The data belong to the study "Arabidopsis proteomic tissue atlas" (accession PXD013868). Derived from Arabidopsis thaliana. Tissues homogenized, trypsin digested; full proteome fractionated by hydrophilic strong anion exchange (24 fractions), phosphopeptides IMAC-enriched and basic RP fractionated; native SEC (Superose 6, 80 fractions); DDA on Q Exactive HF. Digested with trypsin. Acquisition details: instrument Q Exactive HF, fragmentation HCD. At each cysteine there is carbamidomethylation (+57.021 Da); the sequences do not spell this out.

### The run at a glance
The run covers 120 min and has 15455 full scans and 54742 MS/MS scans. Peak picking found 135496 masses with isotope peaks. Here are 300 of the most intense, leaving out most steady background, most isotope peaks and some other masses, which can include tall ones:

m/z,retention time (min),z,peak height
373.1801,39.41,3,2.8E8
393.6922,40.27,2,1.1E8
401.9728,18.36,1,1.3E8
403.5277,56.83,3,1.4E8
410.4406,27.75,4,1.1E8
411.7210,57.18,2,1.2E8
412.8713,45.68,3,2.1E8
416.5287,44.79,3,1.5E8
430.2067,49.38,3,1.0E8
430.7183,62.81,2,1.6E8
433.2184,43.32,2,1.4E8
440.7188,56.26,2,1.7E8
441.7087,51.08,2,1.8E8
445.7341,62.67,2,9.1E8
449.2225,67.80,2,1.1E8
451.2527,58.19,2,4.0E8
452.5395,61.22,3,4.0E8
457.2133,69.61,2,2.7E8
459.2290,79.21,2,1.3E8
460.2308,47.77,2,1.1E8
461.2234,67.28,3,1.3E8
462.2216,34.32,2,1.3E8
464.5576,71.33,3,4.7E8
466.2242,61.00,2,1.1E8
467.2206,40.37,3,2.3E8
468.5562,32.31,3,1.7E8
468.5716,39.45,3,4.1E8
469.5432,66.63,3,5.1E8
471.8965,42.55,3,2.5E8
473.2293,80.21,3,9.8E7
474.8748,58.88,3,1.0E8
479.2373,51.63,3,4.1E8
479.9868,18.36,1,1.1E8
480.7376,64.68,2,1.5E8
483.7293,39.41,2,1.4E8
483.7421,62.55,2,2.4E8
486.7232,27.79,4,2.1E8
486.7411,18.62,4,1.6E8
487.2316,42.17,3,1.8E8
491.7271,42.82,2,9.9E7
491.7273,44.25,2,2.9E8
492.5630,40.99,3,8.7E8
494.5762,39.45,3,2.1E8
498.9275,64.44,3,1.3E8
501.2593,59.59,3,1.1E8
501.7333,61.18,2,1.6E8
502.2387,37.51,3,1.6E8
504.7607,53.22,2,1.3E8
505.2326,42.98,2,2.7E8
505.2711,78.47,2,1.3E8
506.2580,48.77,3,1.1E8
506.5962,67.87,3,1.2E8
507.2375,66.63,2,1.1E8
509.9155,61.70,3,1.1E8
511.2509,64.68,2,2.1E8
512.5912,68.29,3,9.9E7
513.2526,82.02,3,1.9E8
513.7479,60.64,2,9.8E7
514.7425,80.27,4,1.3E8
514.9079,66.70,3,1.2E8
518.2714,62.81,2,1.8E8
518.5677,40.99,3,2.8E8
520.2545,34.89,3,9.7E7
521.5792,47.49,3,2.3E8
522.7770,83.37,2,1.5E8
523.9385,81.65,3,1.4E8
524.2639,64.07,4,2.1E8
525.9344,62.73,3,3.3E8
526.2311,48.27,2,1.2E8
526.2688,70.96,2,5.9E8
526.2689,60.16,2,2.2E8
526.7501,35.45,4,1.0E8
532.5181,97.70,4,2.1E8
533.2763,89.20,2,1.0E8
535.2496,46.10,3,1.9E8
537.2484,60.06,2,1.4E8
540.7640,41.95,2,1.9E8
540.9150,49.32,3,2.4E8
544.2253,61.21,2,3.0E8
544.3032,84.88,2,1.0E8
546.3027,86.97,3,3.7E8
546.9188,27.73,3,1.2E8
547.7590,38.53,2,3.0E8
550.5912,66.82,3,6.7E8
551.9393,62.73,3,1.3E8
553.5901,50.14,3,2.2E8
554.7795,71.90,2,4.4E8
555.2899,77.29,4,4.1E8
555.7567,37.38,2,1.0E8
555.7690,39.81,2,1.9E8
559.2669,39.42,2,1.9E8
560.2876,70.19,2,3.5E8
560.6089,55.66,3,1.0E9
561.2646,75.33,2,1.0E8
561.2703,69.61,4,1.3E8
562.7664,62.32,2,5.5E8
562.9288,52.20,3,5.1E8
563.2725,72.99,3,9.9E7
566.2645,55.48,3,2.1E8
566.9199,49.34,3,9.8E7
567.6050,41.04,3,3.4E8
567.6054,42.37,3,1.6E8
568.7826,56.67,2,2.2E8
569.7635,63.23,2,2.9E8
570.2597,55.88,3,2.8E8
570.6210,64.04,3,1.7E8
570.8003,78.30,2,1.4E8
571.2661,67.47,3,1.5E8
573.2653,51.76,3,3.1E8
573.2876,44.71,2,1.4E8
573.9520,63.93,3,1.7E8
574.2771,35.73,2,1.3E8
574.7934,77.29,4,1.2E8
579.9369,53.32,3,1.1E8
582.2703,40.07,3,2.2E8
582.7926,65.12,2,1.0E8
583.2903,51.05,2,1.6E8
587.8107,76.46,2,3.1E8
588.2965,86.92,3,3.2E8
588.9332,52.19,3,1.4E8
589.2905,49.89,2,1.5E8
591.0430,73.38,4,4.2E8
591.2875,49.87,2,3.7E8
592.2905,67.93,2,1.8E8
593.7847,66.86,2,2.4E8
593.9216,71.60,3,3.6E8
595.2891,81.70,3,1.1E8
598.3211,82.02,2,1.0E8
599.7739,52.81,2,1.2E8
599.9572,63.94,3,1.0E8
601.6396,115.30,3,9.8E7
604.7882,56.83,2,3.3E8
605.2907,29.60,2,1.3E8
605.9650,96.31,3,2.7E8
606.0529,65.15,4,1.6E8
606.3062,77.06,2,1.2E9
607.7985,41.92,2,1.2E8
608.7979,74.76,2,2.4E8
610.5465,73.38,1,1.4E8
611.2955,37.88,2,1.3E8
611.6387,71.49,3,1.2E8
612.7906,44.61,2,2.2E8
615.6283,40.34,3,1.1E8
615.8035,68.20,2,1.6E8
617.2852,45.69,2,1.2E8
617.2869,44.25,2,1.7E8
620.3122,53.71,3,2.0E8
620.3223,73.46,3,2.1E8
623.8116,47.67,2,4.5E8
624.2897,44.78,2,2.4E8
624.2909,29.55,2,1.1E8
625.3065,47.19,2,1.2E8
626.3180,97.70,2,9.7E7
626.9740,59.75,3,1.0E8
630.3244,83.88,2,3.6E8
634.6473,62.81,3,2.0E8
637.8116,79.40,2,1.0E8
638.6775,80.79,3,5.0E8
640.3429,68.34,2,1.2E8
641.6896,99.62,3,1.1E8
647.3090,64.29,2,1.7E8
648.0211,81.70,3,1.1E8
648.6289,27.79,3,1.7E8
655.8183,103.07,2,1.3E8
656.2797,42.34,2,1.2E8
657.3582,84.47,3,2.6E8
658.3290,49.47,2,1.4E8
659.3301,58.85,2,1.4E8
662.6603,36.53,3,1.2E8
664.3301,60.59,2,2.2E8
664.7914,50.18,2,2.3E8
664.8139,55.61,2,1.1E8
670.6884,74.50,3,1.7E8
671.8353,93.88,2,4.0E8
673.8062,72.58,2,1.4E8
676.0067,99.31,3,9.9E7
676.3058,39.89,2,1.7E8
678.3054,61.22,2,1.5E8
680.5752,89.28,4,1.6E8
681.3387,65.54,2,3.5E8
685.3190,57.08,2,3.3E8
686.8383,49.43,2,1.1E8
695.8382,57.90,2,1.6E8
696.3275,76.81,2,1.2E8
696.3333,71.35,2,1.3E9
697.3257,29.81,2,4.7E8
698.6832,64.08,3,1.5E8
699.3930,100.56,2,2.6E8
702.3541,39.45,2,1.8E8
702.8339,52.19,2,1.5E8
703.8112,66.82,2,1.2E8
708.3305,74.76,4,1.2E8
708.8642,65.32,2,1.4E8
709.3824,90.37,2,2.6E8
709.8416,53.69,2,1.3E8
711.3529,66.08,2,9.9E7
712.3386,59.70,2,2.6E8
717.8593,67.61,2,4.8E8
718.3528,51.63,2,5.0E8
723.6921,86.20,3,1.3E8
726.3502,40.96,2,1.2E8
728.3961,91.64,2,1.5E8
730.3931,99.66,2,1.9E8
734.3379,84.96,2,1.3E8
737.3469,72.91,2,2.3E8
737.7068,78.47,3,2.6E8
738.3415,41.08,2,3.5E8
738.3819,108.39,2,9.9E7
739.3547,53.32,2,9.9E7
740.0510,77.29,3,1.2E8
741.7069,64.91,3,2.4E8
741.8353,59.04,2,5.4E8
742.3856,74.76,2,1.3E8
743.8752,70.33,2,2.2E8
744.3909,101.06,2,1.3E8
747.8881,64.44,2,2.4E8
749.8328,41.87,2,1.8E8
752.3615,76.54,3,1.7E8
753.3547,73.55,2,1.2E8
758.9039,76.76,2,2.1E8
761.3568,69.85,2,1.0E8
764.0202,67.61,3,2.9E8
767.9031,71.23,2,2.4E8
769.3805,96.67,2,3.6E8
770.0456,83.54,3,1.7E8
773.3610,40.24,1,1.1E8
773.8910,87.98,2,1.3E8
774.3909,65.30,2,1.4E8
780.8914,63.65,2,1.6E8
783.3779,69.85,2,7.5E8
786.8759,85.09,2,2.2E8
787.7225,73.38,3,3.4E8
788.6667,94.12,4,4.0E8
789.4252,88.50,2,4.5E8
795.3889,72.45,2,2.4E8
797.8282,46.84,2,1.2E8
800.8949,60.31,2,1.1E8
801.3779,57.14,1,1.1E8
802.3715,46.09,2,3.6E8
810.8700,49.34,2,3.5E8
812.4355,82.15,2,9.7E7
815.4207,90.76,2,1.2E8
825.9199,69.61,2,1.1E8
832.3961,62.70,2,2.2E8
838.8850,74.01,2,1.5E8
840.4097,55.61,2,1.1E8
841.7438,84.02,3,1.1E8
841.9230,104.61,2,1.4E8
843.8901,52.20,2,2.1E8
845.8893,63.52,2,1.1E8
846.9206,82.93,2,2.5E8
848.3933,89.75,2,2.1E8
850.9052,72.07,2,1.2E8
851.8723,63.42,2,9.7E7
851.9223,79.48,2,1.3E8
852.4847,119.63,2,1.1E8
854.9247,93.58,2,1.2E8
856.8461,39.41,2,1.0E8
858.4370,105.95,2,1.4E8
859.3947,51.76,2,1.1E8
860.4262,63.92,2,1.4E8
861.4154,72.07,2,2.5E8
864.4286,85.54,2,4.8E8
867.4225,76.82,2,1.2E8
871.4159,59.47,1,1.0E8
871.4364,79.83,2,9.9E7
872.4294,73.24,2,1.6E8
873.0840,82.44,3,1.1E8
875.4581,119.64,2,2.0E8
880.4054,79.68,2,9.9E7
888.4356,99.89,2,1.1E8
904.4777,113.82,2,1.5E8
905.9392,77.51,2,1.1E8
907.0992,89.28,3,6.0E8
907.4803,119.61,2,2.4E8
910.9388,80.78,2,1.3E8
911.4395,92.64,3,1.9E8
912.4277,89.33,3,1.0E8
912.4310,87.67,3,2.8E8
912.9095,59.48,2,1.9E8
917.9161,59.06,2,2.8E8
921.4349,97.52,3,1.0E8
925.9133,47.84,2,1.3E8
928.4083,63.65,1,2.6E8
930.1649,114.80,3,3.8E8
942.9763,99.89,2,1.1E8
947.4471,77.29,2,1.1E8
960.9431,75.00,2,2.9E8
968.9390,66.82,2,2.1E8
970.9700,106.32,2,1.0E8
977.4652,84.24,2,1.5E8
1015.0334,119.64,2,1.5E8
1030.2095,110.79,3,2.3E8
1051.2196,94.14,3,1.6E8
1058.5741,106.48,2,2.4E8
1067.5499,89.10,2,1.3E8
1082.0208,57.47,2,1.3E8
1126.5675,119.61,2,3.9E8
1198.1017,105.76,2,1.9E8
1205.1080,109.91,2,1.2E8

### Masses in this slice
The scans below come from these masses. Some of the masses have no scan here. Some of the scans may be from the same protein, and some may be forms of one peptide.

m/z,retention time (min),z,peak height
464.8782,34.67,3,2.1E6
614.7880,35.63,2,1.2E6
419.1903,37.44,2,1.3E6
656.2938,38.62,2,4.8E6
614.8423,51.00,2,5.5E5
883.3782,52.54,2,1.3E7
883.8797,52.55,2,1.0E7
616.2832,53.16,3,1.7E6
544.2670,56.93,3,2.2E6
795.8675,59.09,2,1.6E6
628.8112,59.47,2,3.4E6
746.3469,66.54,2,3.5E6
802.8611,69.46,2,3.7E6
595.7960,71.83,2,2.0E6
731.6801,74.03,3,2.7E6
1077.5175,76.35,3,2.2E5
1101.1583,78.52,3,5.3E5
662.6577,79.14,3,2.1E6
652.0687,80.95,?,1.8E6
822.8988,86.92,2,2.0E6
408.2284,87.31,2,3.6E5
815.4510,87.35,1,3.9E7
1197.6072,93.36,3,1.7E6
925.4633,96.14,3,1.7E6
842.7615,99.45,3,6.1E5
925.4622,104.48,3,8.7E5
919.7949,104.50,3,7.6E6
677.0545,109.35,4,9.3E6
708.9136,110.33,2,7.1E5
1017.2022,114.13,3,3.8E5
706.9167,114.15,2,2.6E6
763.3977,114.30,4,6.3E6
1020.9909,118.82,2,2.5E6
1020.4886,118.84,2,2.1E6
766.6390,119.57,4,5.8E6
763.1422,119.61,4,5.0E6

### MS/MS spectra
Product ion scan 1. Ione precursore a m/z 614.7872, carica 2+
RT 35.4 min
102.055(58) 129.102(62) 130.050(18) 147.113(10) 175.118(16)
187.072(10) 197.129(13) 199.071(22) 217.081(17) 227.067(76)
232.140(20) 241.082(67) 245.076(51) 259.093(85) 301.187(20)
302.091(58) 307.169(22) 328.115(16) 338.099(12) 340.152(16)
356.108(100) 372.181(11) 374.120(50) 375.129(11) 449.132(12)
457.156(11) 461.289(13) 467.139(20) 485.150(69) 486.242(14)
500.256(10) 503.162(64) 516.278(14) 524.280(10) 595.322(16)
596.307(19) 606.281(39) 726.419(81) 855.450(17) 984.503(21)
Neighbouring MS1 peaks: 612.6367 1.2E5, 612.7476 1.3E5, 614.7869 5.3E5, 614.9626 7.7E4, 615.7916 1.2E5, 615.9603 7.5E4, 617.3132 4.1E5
Identified fragments:
a1	102.055
y1-H2O	129.102
y1	147.113
a2	217.081
b2-H2O	227.067
internal EE-H2O	241.082
b2	245.076
internal EE	259.093
y3	301.187
y6++	307.169
b3-H2O	356.108
b3	374.120
b4-H2O	485.150
b4	503.162
y5	516.278
y6-H2O	595.322
y6-NH3	596.307
p-NH3++	606.281
y7	726.419
y8	855.450
y9	984.503
Candidates, best first:
1. EDEEIPTNGPK (confidence 99%)
From: non-specific serine/threonine protein kinase (Q9MAI7)

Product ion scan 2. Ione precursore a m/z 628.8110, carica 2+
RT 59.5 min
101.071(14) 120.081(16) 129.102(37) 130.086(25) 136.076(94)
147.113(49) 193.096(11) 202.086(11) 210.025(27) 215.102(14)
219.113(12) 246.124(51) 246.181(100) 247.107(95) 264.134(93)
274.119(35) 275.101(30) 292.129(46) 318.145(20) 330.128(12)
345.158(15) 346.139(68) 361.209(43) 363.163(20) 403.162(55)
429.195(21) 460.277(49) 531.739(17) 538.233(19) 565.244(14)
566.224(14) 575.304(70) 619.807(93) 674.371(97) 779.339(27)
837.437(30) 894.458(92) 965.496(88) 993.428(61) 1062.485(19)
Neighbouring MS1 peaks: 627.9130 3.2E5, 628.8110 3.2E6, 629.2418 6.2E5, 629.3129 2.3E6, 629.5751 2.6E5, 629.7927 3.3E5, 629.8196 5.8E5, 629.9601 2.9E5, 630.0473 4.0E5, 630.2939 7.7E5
Identified fragments:
a1	101.071
y1-H2O	129.102
y1-NH3	130.086
imm(Y)	136.076
y1	147.113
internal VD	215.102
y2	246.181
a2	264.134
b2-H2O	274.119
b2-NH3	275.101
b2	292.129
internal DVD	330.128
b3-H2O	345.158
b3-NH3	346.139
y3	361.209
b3	363.163
b4-NH3	403.162
internal VDVD	429.195
y4	460.277
b5-H2O	565.244
b5-NH3	566.224
y5	575.304
p-H2O++	619.807
y6	674.371
b7-H2O	779.339
y7	837.437
y8	894.458
y9	965.496
b9-H2O	993.428
Candidates, best first:
1. QYAGYVDVDVK (confidence 99%)
From: Serine carboxypeptidase-like 42 (SCPL42, Q9FH05)

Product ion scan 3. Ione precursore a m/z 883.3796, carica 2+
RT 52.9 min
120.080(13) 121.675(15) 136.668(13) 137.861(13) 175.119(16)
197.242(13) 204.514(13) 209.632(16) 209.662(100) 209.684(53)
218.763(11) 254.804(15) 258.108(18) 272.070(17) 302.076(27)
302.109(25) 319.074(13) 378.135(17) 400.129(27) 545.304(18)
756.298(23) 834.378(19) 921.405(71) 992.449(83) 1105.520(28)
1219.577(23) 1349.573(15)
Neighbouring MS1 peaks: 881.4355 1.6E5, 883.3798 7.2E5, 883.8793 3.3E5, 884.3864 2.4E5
Identified fragments:
y1	175.119
internal QE	258.108
b2-H2O	272.070
b3-H2O	400.129
y4	545.304
b6-H2O	756.298
y6	834.378
y7	921.405
y8	992.449
y9	1105.520
y10	1219.577
Candidates, best first:
1. ECQENLASCEEQLR (confidence 99%)
From: K(+) efflux antiporter 2, chloroplastic (KEA2, O65272)

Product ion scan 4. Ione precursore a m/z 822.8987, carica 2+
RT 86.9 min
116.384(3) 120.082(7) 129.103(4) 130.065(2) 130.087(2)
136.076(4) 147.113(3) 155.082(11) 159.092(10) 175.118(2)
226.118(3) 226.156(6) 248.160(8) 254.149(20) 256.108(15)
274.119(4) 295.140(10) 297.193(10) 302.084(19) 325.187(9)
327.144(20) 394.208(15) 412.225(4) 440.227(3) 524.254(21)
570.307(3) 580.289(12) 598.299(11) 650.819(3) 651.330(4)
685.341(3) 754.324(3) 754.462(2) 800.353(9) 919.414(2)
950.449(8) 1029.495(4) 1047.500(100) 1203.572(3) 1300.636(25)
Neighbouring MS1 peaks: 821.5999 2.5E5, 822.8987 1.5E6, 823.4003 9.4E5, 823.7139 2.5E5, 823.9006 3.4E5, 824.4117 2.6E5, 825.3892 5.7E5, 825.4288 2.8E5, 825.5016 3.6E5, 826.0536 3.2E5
Identified fragments:
imm(F)	120.082
y1-H2O	129.103
y1-NH3	130.087
y1	147.113
internal PG	155.082
imm(W)	159.092
internal APG	226.118
y2	248.160
internal PGV	254.149
b2-H2O	256.108
b2	274.119
internal APGV	325.187
b3-H2O	327.144
y9++	524.254
a6	570.307
b6-H2O	580.289
b6	598.299
y12++	650.819
y6	754.324
y8	950.449
y9-H2O	1029.495
y9	1047.500
y12	1300.636
Candidates, best first:
1. WSAPGVPPVFDEDTK (confidence 99%)
From: Endoribonuclease Dicer homolog 1 (DCL1, Q9SP32)

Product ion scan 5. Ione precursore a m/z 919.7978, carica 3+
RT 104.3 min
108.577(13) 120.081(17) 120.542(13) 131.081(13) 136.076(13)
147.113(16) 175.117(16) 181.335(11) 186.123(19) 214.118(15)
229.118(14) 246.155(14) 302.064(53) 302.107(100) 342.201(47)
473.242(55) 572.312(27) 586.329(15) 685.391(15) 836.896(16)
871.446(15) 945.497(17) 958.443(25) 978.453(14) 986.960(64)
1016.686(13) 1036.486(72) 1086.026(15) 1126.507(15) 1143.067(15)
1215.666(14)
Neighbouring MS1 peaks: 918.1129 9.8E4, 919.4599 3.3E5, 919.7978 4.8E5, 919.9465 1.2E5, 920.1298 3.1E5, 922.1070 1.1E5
Identified fragments:
y1	175.117
internal VGG	214.118
b2	229.118
y2	246.155
b3	342.201
b4	473.242
b5	586.329
b6	685.391
y15++	836.896
y8	945.497
y17++	958.443
y18-NH3++	978.453
y18++	986.960
y19++	1036.486
y20++	1086.026
Candidates, best first:
1. IDLMLVVGGWNSSNTSHLQEISEAR picked at isotope +1 (confidence 90%)
From: 4-hydroxy-3-methylbut-2-enyl diphosphate reductase, chloroplastic (ISPH, Q94B35)

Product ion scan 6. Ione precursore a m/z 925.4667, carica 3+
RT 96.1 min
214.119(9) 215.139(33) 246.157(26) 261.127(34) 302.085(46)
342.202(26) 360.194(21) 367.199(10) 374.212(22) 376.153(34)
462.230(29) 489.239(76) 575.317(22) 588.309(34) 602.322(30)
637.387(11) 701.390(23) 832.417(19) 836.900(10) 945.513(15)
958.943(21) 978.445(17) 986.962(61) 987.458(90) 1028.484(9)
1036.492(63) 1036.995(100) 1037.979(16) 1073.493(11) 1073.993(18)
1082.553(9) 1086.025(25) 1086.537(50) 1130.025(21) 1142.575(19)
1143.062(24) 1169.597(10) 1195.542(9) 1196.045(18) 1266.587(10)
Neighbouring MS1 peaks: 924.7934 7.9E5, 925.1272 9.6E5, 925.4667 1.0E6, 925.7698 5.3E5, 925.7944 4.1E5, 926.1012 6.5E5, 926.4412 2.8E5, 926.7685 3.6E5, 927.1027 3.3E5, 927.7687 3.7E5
Identified fragments:
internal VGG	214.119
y2	246.157
internal LM(ox)	261.127
b3	342.202
internal M(ox)LV	360.194
internal LM(ox)L	374.212
internal DLM(ox)	376.153
y4	462.230
b4	489.239
y5	575.317
b5	602.322
b6	701.390
y7	832.417
y15++	836.900
y8	945.513
y18-NH3++	978.445
y18++	986.962
y18++ 13C	987.458
y19++	1036.492
y19++ 13C	1036.995
y9	1082.553
y20++	1086.025
y21++	1142.575
y10	1169.597
Candidates, best first:
1. IDLM(ox)LVVGGWNSSNTSHLQEISEAR picked at isotope +2 (confidence 98%)
From: 4-hydroxy-3-methylbut-2-enyl diphosphate reductase, chloroplastic (ISPH, Q94B35)

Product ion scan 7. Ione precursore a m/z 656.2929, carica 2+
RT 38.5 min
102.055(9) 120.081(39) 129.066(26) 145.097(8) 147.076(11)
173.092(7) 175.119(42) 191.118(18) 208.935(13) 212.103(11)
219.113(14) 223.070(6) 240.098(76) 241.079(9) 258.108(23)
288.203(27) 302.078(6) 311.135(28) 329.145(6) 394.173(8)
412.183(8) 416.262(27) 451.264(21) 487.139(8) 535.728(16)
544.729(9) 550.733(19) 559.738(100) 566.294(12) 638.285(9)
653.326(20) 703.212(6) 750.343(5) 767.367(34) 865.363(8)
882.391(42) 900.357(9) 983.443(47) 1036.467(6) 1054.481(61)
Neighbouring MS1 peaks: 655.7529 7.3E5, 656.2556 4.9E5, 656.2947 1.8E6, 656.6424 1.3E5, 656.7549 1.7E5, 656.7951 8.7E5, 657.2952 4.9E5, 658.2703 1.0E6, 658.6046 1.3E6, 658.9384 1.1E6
Identified fragments:
a1	102.055
internal AT-CO	145.097
internal AT	173.092
y1	175.119
b2-H2O	240.098
b2-NH3	241.079
b2	258.108
y2	288.203
b3-H2O	311.135
b3	329.145
b4-H2O	412.183
y3	451.264
y4	566.294
y5	653.326
y6-NH3	750.343
y6	767.367
y7-NH3	865.363
y7	882.391
y8	983.443
y9-H2O	1036.467
y9	1054.481
Candidates, best first:
1. EQATDNSDYLR (confidence 99%)
From: non-specific serine/threonine protein kinase (Q9MAI7)

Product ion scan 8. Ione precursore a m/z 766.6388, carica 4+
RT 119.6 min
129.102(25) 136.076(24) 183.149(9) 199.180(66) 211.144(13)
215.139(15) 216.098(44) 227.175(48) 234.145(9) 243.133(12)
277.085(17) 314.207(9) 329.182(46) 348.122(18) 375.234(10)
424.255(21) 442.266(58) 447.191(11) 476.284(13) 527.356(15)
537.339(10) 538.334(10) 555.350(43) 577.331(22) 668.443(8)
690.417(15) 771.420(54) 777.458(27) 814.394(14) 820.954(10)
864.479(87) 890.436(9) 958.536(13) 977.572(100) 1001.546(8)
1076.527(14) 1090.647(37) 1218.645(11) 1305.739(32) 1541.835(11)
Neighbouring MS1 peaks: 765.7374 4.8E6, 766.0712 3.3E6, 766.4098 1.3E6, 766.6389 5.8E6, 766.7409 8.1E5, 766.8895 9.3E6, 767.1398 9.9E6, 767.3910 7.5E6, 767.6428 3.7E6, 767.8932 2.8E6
Identified fragments:
y1-H2O	129.102
imm(Y)	136.076
y2	234.145
y13++	771.420
b8	814.394
y14++	820.954
y7	890.436
b10	1076.527
y13	1541.835
Candidates, best first:
1. KLPSDASDYVM(ox)EAVPLLTNLLQYHDSK (confidence 60%)
From: E3 ubiquitin-protein ligase UPL3 (UPL3, Q6WWW4), if the peptide is right
Probably mixed in: LISQIISSLTTSLR, charge 2, m/z 766.46; its peaks: b2 227.175, b3 314.207, y3 375.234, b4 442.266, y4 476.284, b5 555.350, y5 577.331, y6 690.417, y8 864.479, y10 1090.647, y12 1305.739

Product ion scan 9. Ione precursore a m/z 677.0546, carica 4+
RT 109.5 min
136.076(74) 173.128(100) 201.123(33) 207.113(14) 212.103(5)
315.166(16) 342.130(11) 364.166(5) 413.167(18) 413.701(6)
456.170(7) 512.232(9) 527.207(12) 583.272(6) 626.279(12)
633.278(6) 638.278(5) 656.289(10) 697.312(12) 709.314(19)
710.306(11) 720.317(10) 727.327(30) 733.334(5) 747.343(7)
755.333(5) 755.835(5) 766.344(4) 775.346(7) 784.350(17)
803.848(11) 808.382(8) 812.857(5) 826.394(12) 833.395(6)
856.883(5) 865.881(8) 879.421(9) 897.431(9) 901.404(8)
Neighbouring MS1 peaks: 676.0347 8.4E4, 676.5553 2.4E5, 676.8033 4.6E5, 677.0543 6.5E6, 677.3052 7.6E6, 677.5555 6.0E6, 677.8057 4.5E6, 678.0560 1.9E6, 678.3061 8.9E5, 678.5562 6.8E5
Identified fragments: -
Candidates, best first: not identified

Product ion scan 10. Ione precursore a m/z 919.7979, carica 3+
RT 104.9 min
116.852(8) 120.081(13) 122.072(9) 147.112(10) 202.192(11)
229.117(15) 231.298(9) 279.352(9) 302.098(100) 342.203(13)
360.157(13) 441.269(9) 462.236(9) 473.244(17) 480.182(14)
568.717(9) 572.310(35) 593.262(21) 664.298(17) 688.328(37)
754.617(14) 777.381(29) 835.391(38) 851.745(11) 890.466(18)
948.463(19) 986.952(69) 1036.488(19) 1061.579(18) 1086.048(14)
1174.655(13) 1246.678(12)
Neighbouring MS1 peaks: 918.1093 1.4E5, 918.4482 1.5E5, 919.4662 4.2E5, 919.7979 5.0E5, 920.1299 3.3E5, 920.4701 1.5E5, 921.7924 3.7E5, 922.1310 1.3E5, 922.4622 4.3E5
Identified fragments:
b2	229.117
b3	342.203
internal DLM	360.157
y4	462.236
b4	473.244
y18++	986.952
y19++	1036.488
y20++	1086.048
Candidates, best first:
1. IDLMLVVGGWNSSNTSHLQEISEAR picked at isotope +1 (confidence 90%)
From: 4-hydroxy-3-methylbut-2-enyl diphosphate reductase, chloroplastic (ISPH, Q94B35)

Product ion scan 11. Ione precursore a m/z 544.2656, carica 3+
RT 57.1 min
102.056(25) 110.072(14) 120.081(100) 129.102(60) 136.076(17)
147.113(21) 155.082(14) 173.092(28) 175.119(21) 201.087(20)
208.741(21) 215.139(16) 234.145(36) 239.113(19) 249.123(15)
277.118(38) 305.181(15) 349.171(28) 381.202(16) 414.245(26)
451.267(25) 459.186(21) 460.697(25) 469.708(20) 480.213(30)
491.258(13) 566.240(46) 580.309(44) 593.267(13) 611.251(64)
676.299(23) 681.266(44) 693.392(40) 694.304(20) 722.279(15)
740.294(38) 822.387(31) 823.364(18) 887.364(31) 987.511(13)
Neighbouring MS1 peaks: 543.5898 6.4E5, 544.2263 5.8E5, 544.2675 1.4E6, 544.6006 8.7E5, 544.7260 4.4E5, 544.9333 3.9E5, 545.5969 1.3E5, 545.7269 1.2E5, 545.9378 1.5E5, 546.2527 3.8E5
Identified fragments:
imm(E)	102.056
imm(Y)	136.076
y1	175.119
y3	451.267
b7-H2O++	460.697
b7++	469.708
b4	566.240
y4	580.309
b5	681.266
y5	693.392
Candidates, best first:
1. RYMDDKELELYR (confidence 99%)
From: Calcium-dependent mitochondrial ATP-magnesium/phosphate carrier protein 2 (APC2, Q9FI43)

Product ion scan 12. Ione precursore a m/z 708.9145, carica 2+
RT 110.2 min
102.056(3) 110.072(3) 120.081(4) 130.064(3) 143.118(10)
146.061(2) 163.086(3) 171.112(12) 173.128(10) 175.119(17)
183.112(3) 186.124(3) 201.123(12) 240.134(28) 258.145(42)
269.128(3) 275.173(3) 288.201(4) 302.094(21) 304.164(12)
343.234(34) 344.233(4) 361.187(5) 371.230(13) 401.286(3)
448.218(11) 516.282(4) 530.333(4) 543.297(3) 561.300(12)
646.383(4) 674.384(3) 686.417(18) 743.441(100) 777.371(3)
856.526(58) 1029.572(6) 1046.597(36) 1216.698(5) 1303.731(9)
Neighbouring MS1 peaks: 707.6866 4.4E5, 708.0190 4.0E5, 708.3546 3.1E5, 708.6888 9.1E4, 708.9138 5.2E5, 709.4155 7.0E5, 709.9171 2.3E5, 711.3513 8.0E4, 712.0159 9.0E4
Identified fragments:
imm(E)	102.056
internal GL-CO	143.118
internal GL	171.112
a2	173.128
y1	175.119
b2-H2O	183.112
b2	201.123
b3-H2O	240.134
b3	258.145
y2	288.201
internal LW(kyn)	304.164
a4	343.234
internal GLW(kyn)	361.187
b4	371.230
y3	401.286
internal SGLW(kyn)	448.218
y4	530.333
b5-H2O	543.297
b5	561.300
b6	674.384
y6	686.417
y7	743.441
y8	856.526
y9-NH3	1029.572
y9	1046.597
y11	1216.698
y12	1303.731
Candidates, best first:
1. ISGLW(kyn)LGGVELLR (confidence 90%)
From: hypothetical protein (AT9943_LOCUS18402, A0A7G2F7C9)

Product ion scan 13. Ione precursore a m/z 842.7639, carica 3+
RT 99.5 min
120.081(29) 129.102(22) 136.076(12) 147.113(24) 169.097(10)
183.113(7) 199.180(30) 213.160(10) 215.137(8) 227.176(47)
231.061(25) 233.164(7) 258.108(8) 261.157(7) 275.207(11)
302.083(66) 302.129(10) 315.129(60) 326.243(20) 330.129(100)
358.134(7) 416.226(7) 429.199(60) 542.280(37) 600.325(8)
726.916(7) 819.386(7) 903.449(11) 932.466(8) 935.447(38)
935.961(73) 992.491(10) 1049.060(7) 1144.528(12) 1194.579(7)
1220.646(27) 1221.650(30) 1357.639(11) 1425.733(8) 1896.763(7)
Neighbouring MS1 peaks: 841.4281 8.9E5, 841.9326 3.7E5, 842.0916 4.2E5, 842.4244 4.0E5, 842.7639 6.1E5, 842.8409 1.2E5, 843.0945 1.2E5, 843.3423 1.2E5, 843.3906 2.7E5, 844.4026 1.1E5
Identified fragments:
imm(F)	120.081
y1-H2O	129.102
imm(Y)	136.076
y1	147.113
b2	231.061
y2	275.207
internal VIL	326.243
b3	330.129
b4	429.199
b5	542.280
y17-CH4SO++	903.449
y17++	935.447
Candidates, best first:
1. DDVVILPAFGAGVDEM(ox)YVLNDKK picked at isotope +2 (confidence 85%)
From: 4-hydroxy-3-methylbut-2-enyl diphosphate reductase, chloroplastic (ISPH, Q94B35)

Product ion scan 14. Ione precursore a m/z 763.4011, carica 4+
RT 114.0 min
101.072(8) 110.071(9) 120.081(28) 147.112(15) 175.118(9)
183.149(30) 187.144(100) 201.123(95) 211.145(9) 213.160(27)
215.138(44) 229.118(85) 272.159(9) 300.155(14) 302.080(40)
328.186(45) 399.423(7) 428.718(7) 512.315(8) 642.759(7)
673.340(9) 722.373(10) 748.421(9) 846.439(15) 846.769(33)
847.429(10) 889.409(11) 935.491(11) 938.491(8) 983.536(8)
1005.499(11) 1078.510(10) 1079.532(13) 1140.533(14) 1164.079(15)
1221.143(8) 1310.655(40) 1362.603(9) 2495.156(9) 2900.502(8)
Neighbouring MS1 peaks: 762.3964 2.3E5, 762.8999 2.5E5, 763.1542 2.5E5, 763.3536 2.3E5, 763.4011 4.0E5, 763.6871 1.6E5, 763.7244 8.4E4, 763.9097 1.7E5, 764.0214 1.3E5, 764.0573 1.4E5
Identified fragments:
imm(Q)	101.072
imm(H)	110.071
imm(F)	120.081
y1	147.112
internal PL-CO	183.149
a2	201.123
internal PL	211.145
internal IV	213.160
b2	229.118
y5-NH3++	300.155
b3	328.186
b5	512.315
y6	673.340
y23+++	846.439
y23+++ 13C	846.769
y8	889.409
y18++	1005.499
y21++	1164.079
Candidates, best first:
1. DIVLAPLGLFPRPWPSTADISEGGQFHK picked at isotope +2 (confidence 90%)
From: E3 ubiquitin-protein ligase UPL3 (UPL3, Q6WWW4)

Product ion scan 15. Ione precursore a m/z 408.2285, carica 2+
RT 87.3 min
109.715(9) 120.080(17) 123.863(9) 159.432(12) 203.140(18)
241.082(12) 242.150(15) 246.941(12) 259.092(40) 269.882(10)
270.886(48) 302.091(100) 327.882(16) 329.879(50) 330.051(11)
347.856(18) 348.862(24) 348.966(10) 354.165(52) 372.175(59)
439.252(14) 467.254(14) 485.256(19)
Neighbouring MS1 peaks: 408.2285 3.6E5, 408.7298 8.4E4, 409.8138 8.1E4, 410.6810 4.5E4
Identified fragments:
y2	203.140
b2-H2O	241.082
b2	259.092
b3-H2O	354.165
b3	372.175
b4-H2O	467.254
b4	485.256
Candidates, best first:
1. EELLQLA (confidence 99%)
From: 4-hydroxy-3-methylbut-2-enyl diphosphate reductase, chloroplastic (ISPH, Q94B35)

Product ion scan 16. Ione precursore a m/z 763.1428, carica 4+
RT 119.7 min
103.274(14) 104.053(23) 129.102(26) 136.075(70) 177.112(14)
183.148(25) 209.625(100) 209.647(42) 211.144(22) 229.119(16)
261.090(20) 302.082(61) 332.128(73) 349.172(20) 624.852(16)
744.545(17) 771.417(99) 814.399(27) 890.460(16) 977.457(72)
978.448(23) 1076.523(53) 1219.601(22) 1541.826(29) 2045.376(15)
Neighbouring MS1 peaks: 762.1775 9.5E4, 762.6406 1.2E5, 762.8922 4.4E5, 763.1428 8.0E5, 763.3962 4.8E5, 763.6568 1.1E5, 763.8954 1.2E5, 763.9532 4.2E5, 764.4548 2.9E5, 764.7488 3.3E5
Identified fragments:
imm(M)	104.053
y1-H2O	129.102
imm(Y)	136.075
internal LP-CO	183.148
internal LP	211.144
internal ME	261.090
internal MEA	332.128
y3	349.172
y13++	771.417
b8	814.399
b9	977.457
b10	1076.523
y13	1541.826
Candidates, best first:
1. KLPSDASDYVMEAVPLLTNLLQYHDSK picked at isotope +2 (confidence 60%)
From: E3 ubiquitin-protein ligase UPL3 (UPL3, Q6WWW4), if the peptide is right

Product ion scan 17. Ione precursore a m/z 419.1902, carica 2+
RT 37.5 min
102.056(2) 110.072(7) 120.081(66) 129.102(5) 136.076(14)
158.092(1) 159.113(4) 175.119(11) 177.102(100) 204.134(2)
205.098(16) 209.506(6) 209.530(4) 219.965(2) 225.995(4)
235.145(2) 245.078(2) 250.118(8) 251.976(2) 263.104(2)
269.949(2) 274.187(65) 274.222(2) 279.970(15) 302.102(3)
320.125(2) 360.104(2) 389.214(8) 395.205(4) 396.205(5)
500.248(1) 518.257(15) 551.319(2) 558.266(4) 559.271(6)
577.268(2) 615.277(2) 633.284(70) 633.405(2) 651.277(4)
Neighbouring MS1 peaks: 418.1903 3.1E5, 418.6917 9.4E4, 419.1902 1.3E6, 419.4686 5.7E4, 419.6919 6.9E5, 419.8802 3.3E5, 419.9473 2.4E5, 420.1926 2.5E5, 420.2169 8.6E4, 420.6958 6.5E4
Identified fragments:
imm(E)	102.056
imm(F)	120.081
y1-NH3	158.092
y1	175.119
a2	177.102
b2	205.098
internal DE	245.078
internal FD	263.104
y2	274.187
b3	320.125
internal DED	360.104
y3	389.214
y4-H2O	500.248
y4	518.257
y5-H2O	615.277
y5	633.284
Candidates, best first:
1. GFDEDVR (confidence 99%)
From: Glutathione reductase, chloroplastic (EMB2360, P42770)

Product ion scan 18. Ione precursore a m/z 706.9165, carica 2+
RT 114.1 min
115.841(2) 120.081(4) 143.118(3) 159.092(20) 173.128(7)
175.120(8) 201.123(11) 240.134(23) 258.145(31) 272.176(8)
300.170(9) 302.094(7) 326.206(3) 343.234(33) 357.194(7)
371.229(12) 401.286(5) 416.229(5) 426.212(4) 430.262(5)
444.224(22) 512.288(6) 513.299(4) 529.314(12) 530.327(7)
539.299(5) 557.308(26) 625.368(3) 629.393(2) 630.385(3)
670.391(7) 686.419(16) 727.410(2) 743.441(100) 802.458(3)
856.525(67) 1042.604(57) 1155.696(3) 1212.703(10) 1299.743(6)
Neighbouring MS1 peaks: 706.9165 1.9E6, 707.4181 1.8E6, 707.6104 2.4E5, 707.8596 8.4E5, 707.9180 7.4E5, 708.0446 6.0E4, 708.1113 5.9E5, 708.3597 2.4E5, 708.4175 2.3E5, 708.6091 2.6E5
Compared with scan 12, this peptide measures about 4.00 Da lighter. Shared peaks include scan 12's b3, b4, y1, y3, y4, y6, y7 and y8. Moved by the same mass: scan 12's b5 to 557.308, b6 to 670.391, y9 to 1042.604, y11 to 1212.703, y12 to 1299.743.
Identified fragments:
imm(W)	159.092
a2	173.128
y1	175.120
b2	201.123
b3-H2O	240.134
b3	258.145
internal LW-CO	272.176
internal LW	300.170
a4	343.234
internal GLW	357.194
b4	371.229
y3	401.286
internal SGLW	444.224
y4-NH3	513.299
a5	529.314
y4	530.327
b5-H2O	539.299
b5	557.308
y5	629.393
b6	670.391
y6	686.419
b7	727.410
y7	743.441
y8	856.525
y9	1042.604
y10	1155.696
y11	1212.703
y12	1299.743
Candidates, best first:
1. ISGLWLGGVELLR (confidence 99%)
From: hypothetical protein (AT9943_LOCUS18402, A0A7G2F7C9)

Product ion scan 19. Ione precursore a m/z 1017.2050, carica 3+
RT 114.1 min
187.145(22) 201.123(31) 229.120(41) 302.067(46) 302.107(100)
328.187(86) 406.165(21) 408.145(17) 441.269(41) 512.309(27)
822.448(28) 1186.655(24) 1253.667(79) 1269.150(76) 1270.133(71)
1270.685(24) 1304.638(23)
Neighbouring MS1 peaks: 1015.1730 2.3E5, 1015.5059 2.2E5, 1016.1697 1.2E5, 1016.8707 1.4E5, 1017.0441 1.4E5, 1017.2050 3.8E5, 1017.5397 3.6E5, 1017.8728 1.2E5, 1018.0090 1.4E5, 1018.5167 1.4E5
Identified fragments:
a2	201.123
b2	229.120
b3	328.187
b4	441.269
b5	512.309
y23++	1269.150
Candidates, best first:
1. DIVLAPLGLFPRPWPSTADISEGGQFHK picked at isotope +1 (confidence 60%)
From: E3 ubiquitin-protein ligase UPL3 (UPL3, Q6WWW4), if the peptide is right

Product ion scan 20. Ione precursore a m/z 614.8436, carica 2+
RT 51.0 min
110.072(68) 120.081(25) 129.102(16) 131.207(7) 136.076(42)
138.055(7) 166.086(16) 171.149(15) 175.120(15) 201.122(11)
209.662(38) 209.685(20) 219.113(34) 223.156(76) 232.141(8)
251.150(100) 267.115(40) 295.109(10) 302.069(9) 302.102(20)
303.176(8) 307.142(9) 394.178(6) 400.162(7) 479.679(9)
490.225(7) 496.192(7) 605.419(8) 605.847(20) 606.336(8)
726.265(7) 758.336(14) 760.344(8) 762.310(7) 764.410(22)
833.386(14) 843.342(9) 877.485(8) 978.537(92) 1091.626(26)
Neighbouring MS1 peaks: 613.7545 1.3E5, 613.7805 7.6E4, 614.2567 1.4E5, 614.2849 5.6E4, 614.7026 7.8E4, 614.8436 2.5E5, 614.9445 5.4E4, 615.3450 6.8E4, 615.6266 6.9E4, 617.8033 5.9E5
Identified fragments:
imm(H)	110.072
imm(Y)	136.076
y1	175.120
a2	223.156
b2	251.150
y2	303.176
p-H2O++	605.847
p-NH3++	606.336
y6	764.410
y7	877.485
y8	978.537
y9	1091.626
Candidates, best first:
1. HLTIYQAVQR (confidence 99%)
From: E3 ubiquitin-protein ligase UPL3 (UPL3, Q6WWW4)

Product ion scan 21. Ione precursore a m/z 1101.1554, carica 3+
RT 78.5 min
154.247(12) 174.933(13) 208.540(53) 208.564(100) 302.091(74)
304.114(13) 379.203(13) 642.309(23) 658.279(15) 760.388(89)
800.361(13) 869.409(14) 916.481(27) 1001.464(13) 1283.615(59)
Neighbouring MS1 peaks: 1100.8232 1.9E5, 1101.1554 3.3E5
Identified fragments:
y11++	642.309
b7	658.279
b9	800.361
y7	869.409
y11	1283.615
Candidates, best first:
1. HSSTSSAAANGAGASETADDDLPSVMTCANYLK picked at isotope +2 (confidence 55%)
2. HSSTSSAAAN(deam)GAGASETADDDLPSVMTCANYLK picked at isotope +1 (confidence 5%)
A deamidated peptide is hard to tell from a heavier isotope of the unmodified one.
From: E3 ubiquitin-protein ligase UPL3 (UPL3, Q6WWW4), if the peptide is right

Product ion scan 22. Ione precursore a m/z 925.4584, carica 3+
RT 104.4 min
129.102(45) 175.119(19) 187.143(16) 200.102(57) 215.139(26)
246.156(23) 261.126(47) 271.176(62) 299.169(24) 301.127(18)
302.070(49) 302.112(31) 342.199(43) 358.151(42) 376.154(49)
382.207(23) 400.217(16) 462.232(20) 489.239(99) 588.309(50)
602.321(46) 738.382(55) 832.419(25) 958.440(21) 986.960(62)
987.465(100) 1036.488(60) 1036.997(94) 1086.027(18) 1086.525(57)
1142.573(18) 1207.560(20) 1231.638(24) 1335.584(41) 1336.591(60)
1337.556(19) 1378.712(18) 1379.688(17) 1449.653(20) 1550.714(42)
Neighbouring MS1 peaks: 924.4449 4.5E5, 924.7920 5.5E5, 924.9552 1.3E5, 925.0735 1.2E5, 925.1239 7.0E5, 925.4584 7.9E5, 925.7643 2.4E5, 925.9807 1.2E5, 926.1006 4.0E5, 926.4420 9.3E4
Identified fragments:
y1	175.119
y2	246.156
b3	342.199
internal GWN	358.151
internal DLM(ox)	376.154
y4	462.232
b4	489.239
b5	602.321
y7	832.419
y17++	958.440
y18++	986.960
y18++ 13C	987.465
y19++	1036.488
y19++ 13C	1036.997
y20++	1086.027
y20++ 13C	1086.525
y21++	1142.573
y22-NH3++	1207.560
Candidates, best first:
1. IDLM(ox)LVVGGWNSSNTSHLQEISEAR picked at isotope +2 (confidence 90%)
From: 4-hydroxy-3-methylbut-2-enyl diphosphate reductase, chloroplastic (ISPH, Q94B35)

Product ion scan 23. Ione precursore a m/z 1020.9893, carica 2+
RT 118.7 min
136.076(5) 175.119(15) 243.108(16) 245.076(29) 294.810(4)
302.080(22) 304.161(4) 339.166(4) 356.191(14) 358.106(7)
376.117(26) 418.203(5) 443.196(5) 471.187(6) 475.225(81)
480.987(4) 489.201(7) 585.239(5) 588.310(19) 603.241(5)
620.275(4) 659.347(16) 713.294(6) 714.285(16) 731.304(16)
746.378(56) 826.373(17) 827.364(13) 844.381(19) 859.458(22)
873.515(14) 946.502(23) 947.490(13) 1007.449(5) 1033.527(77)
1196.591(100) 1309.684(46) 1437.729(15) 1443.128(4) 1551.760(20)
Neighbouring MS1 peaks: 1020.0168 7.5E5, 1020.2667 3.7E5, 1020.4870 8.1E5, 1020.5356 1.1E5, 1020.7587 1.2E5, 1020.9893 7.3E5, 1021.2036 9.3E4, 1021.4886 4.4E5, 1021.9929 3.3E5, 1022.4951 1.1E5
Identified fragments:
imm(Y)	136.076
y1	175.119
internal NQ	243.108
b2	245.076
y2	304.161
internal LNQ	356.191
b3-H2O	358.106
b3	376.117
y3	418.203
b4-H2O	471.187
y4	475.225
b4	489.201
b5-H2O	585.239
y5	588.310
b5	603.241
y6	659.347
b6-H2O	713.294
b6	731.304
y7	746.378
b7-H2O	826.373
b7-NH3	827.364
b7	844.381
y8	859.458
y9	946.502
b8	1007.449
y10	1033.527
y11	1196.591
y12	1309.684
y13	1437.729
y14	1551.760
Candidates, best first:
1. EDMLNQLYSSISAIGNER picked at isotope +1 (confidence 99%)
From: Dynamin-2B (DRP2B, Q9LQ55) (or a close relative)

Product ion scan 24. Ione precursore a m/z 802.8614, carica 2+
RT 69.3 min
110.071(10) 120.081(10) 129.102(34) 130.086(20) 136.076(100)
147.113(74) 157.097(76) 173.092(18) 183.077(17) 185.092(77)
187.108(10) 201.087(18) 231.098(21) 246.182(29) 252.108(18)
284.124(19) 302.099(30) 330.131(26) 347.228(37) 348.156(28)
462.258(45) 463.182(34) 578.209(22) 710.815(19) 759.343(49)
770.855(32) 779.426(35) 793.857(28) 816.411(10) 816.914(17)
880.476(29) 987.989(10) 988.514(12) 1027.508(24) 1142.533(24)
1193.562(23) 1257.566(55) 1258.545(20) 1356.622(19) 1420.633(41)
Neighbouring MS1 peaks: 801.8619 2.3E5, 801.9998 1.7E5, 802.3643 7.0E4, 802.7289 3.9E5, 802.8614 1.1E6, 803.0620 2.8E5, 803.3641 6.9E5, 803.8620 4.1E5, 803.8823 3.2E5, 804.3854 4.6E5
Identified fragments:
imm(F)	120.081
y1-H2O	129.102
y1-NH3	130.086
imm(Y)	136.076
y1	147.113
a2	157.097
b2	185.092
y2	246.182
y3	347.228
b3	348.156
y4	462.258
b4	463.182
b5	578.209
y12++	710.815
y13++	759.343
y7	779.426
p-H2O++	793.857
y8	880.476
y9	1027.508
y10	1142.533
y11-CH4SO	1193.562
y11	1257.566
y12-CH4SO	1356.622
y12	1420.633
Candidates, best first:
1. SPYDDM(ox)TGFIDTVK (confidence 99%)
From: Probable transcription factor At2g01370 (At2g01370, Q9ZU30)

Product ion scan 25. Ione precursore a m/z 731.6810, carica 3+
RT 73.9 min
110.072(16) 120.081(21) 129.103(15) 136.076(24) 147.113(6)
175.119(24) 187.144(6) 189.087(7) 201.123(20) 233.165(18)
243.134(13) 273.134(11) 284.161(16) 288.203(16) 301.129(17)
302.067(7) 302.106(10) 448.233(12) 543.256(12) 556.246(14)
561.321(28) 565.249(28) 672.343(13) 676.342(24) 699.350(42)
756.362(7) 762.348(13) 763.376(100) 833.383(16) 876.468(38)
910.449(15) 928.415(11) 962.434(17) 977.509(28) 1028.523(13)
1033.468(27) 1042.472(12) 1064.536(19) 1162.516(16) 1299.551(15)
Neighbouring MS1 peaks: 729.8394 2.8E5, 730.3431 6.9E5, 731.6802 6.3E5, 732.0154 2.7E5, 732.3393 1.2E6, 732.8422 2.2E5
Identified fragments:
imm(H)	110.072
imm(Y)	136.076
y1	175.119
internal IS	201.123
internal LE	243.134
a2	273.134
y2	288.203
b2	301.129
y3	448.233
b4	543.256
b11-H2O++	556.246
y4	561.321
b11++	565.249
y5	676.342
b6	699.350
b7	756.362
y6	763.376
y7	876.468
b9	928.415
y8	977.509
y9	1064.536
b13-H2O	1299.551
Candidates, best first:
1. HYLEGVGGDNSSTISDLCLR (confidence 99%)
From: E3 ubiquitin-protein ligase UPL3 (UPL3, Q6WWW4)
Probably mixed in: TSLEAEAYASYMK, charge 2, m/z 732.34; its peaks: y1 147.113, b2 189.087, y6 762.348, y7 833.383, y8 962.434, y9 1033.468, y10 1162.516

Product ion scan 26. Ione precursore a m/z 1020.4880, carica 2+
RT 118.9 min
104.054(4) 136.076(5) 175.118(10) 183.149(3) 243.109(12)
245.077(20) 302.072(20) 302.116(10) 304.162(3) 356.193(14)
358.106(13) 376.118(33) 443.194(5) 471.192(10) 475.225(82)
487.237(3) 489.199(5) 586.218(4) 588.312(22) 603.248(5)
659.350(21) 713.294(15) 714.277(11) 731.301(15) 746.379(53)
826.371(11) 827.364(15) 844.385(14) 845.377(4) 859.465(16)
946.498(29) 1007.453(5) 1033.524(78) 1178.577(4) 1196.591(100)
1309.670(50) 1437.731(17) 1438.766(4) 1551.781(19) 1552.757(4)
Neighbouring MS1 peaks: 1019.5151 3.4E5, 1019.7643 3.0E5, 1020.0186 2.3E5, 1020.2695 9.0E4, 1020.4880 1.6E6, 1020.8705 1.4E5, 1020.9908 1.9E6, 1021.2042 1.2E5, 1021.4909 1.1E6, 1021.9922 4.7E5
Identified fragments:
imm(M)	104.054
imm(Y)	136.076
y1	175.118
internal NQ	243.109
b2	245.077
y2	304.162
internal LNQ	356.193
b3-H2O	358.106
b3	376.118
b4-H2O	471.192
y4	475.225
internal MLNQ	487.237
b4	489.199
b5-NH3	586.218
y5	588.312
b5	603.248
y6	659.350
b6-H2O	713.294
b6-NH3	714.277
b6	731.301
y7	746.379
b7-H2O	826.371
b7-NH3	827.364
b7	844.385
y8	859.465
y9	946.498
b8	1007.453
y10	1033.524
y11-H2O	1178.577
y11	1196.591
y12	1309.670
y13	1437.731
y14	1551.781
Candidates, best first:
1. EDMLNQLYSSISAIGNER (confidence 99%)
From: Dynamin-2B (DRP2B, Q9LQ55) (or a close relative)

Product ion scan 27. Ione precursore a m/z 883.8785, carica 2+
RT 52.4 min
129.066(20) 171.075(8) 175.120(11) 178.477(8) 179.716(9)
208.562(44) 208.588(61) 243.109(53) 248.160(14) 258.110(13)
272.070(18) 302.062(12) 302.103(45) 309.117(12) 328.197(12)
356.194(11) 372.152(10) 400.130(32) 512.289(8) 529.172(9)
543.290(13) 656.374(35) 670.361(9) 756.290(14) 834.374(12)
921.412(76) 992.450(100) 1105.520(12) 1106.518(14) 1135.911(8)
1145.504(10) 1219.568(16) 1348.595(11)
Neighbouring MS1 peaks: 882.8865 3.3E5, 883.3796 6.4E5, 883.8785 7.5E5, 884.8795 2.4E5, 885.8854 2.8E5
Identified fragments:
y1	175.120
internal QE	258.110
b2-H2O	272.070
internal QEN	372.152
b3-H2O	400.130
b4-H2O	529.172
b6-H2O	756.290
y6	834.374
y7	921.412
y8	992.450
y9	1105.520
y9 13C	1106.518
y10	1219.568
y11	1348.595
Candidates, best first:
1. ECQENLASCEEQLR picked at isotope +1 (confidence 99%)
From: K(+) efflux antiporter 2, chloroplastic (KEA2, O65272)

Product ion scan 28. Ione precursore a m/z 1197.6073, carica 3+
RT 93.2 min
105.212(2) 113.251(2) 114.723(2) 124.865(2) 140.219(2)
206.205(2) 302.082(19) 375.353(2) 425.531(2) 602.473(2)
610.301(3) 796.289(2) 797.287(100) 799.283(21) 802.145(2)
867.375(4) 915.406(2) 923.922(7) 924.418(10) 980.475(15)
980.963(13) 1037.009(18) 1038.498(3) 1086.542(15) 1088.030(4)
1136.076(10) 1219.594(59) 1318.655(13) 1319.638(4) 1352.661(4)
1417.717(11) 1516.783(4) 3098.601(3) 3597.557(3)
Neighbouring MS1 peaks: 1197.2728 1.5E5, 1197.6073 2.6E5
Identified fragments:
y12++	610.301
b16++	867.375
b17-NH3++	915.406
b17++	923.922
b17++ 13C	924.418
b18++	980.475
b19++	1037.009
b20++	1086.542
b21++	1136.076
y12	1219.594
y13	1318.655
y14	1417.717
y15	1516.783
Candidates, best first:
1. IVDDSMIGEHAQHNDAILLVVVPASQASEISSSR picked at isotope +2 (confidence 60%)
From: Dynamin-2B (DRP2B, Q9LQ55), if the peptide is right

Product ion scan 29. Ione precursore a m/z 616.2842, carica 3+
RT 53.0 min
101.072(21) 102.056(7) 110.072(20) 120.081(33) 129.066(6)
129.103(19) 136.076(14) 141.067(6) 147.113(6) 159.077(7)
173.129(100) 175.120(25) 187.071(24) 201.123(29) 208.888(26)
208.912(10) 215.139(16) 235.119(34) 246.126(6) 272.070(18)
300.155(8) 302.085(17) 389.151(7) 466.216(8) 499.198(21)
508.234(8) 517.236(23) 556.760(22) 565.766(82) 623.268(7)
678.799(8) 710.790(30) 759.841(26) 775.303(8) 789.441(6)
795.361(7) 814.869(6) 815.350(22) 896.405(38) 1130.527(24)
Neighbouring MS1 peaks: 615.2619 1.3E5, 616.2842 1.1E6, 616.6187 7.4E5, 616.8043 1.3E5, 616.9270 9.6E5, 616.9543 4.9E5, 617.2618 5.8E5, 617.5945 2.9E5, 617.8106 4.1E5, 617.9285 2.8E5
Identified fragments:
imm(Q)	101.072
imm(E)	102.056
imm(H)	110.072
imm(Y)	136.076
a2	173.129
y1	175.120
b2	201.123
internal PH	235.119
internal CID	389.151
y8-H2O++	508.234
y8++	517.236
y9-H2O++	556.760
y9++	565.766
y10++	623.268
y12++	759.841
y6	795.361
y13-H2O++	814.869
y13-NH3++	815.350
y7	896.405
y9	1130.527
Candidates, best first:
1. SLQCIDPHTNDYVER (confidence 99%)
From: Eukaryotic translation initiation factor 3 subunit C (At3g22860, A0A654FF60)

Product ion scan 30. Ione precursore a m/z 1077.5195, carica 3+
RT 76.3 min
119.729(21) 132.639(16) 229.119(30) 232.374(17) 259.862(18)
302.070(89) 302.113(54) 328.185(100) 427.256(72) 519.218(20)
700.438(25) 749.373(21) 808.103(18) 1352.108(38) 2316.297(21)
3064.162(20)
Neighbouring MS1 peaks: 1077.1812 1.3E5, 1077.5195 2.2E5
Identified fragments:
b2	229.119
b3	328.185
b4	427.256
y26++	1352.108
Candidates, best first:
1. DLVVVGVSSDVGTQSYESDNENGKPTADFAK picked at isotope +2 (confidence 60%)
From: K(+) efflux antiporter 2, chloroplastic (KEA2, O65272), if the peptide is right

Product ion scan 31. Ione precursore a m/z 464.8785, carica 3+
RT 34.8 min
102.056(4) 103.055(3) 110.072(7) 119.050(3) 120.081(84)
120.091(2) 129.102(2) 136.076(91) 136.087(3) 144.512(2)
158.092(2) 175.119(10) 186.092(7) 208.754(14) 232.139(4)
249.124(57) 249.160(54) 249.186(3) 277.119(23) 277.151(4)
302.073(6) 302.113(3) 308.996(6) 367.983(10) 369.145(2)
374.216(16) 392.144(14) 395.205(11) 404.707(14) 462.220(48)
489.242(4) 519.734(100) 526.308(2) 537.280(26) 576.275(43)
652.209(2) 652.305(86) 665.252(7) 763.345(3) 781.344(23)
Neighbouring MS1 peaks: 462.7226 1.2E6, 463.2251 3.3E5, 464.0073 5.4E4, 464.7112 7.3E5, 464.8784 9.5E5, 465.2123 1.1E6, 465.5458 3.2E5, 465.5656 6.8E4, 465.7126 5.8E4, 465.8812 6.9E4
Identified fragments: -
Candidates, best first: unassigned
Some peaks fit a peptide that may have been co-isolated: FEDAAYGR, charge 2, m/z 464.71; its peaks: y1 175.119, y2 232.139, b2 277.119, b3 392.144, y3 395.205, y5 537.280, y6 652.305, y7 781.344

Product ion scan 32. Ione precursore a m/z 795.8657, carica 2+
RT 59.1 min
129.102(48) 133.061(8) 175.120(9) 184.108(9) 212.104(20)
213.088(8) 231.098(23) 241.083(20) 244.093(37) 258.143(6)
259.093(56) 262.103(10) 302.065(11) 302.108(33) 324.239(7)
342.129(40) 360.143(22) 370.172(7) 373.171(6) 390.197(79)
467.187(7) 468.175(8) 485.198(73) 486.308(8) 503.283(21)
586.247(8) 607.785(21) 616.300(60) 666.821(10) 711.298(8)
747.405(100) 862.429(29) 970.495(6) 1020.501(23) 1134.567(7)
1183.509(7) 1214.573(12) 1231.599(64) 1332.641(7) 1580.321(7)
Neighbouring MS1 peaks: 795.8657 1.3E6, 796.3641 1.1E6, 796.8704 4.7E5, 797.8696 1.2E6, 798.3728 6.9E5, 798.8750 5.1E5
Identified fragments:
y1	133.061
internal PN-CO	184.108
internal PN	212.104
internal DP	213.088
a2	231.098
b2-H2O	241.083
y2-H2O	244.093
internal KE	258.143
b2	259.093
y2	262.103
b3-H2O	342.129
b3	360.143
internal TPNG	370.172
y3-NH3	373.171
y3	390.197
internal PNGTD	485.198
internal PFLK	486.308
y4	503.283
y11-NH3++	607.785
y11++	616.300
y12++	666.821
b7-H2O	711.298
y6	747.405
y7	862.429
y9	1020.501
y11-NH3	1214.573
y11	1231.599
y12	1332.641
Candidates, best first:
1. EETPNGTDPFLKEN (confidence 99%)
From: Protein MEI2-like 1 (ML1, Q8W4I9)

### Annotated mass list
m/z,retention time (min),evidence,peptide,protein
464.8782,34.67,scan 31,no label,-
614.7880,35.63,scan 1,EDEEIPTNGPK,non-specific serine/threonine protein kinase (Q9MAI7)
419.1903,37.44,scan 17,GFDEDVR,EMB2360
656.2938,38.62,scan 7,EQATDNSDYLR,non-specific serine/threonine protein kinase (Q9MAI7)
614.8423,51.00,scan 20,HLTIYQAVQR,UPL3
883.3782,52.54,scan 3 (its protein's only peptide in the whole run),ECQENLASCEEQLR,KEA2 (rests on one peptide)
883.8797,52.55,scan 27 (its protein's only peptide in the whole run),ECQENLASCEEQLR picked at isotope +1,KEA2 (rests on one peptide)
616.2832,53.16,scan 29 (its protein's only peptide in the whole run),SLQCIDPHTNDYVER,Eukaryotic translation initiation factor 3 subunit C (A0A654FF60) (rests on one peptide)
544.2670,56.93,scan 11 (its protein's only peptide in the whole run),RYMDDKELELYR,APC2 (rests on one peptide)
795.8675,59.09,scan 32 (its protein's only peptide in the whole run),EETPNGTDPFLKEN,ML1 (rests on one peptide)
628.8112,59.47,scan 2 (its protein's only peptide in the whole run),QYAGYVDVDVK,SCPL42 (rests on one peptide)
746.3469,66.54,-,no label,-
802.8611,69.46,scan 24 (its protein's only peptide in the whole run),SPYDDM(ox)TGFIDTVK,At2g01370 (rests on one peptide)
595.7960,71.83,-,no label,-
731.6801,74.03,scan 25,HYLEGVGGDNSSTISDLCLR,UPL3
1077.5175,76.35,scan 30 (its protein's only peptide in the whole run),DLVVVGVSSDVGTQSYESDNENGKPTADFAK picked at isotope +2 (uncertain),"KEA2, if the peptide is right (rests on one peptide)"
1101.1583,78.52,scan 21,HSSTSSAAANGAGASETADDDLPSVMTCANYLK picked at isotope +2 (uncertain),"UPL3, if the peptide is right"
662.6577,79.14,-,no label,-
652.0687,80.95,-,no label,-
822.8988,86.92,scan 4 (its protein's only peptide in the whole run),WSAPGVPPVFDEDTK,DCL1 (rests on one peptide)
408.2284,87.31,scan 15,EELLQLA,ISPH
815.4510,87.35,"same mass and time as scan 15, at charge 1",EELLQLA,ISPH
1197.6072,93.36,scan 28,IVDDSMIGEHAQHNDAILLVVVPASQASEISSSR picked at isotope +2 (uncertain),"DRP2B, if the peptide is right"
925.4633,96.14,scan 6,IDLM(ox)LVVGGWNSSNTSHLQEISEAR picked at isotope +2,ISPH
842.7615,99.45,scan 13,DDVVILPAFGAGVDEM(ox)YVLNDKK picked at isotope +2,ISPH
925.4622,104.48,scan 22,IDLM(ox)LVVGGWNSSNTSHLQEISEAR picked at isotope +2,ISPH
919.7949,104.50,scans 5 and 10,IDLMLVVGGWNSSNTSHLQEISEAR picked at isotope +1,ISPH
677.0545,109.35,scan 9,no label,-
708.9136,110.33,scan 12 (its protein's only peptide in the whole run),ISGLW(kyn)LGGVELLR,hypothetical protein (A0A7G2F7C9) (rests on one peptide)
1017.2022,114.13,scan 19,DIVLAPLGLFPRPWPSTADISEGGQFHK picked at isotope +1 (uncertain),"UPL3, if the peptide is right"
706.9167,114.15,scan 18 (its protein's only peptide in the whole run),ISGLWLGGVELLR,hypothetical protein (A0A7G2F7C9) (rests on one peptide)
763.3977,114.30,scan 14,DIVLAPLGLFPRPWPSTADISEGGQFHK picked at isotope +2,UPL3
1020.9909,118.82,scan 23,EDMLNQLYSSISAIGNER picked at isotope +1,DRP2B (or a close relative)
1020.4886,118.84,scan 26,EDMLNQLYSSISAIGNER,DRP2B (or a close relative)
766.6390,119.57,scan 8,KLPSDASDYVM(ox)EAVPLLTNLLQYHDSK (uncertain),"UPL3, if the peptide is right"
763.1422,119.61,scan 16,KLPSDASDYVMEAVPLLTNLLQYHDSK picked at isotope +2 (uncertain),"UPL3, if the peptide is right"

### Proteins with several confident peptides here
- Scans 1 and 7: 2 peptides of non-specific serine/threonine protein kinase (Q9MAI7). These scans cover residues 300-310 and 528-538 of its 690 residues.
- Scans 5, 6, 10, 13, 15 and 22: 3 peptides of 4-hydroxy-3-methylbut-2-enyl diphosphate reductase, chloroplastic (ISPH, Q94B35). These scans cover residues 183-205, 368-392 and 460-466 of its 466 residues.
- Scans 14, 20 and 25: 3 peptides of E3 ubiquitin-protein ligase UPL3 (UPL3, Q6WWW4). These scans cover residues 1229-1238, 1560-1587 and 1653-1672 of its 1888 residues. Scans 8, 16, 19 and 21 may belong here too.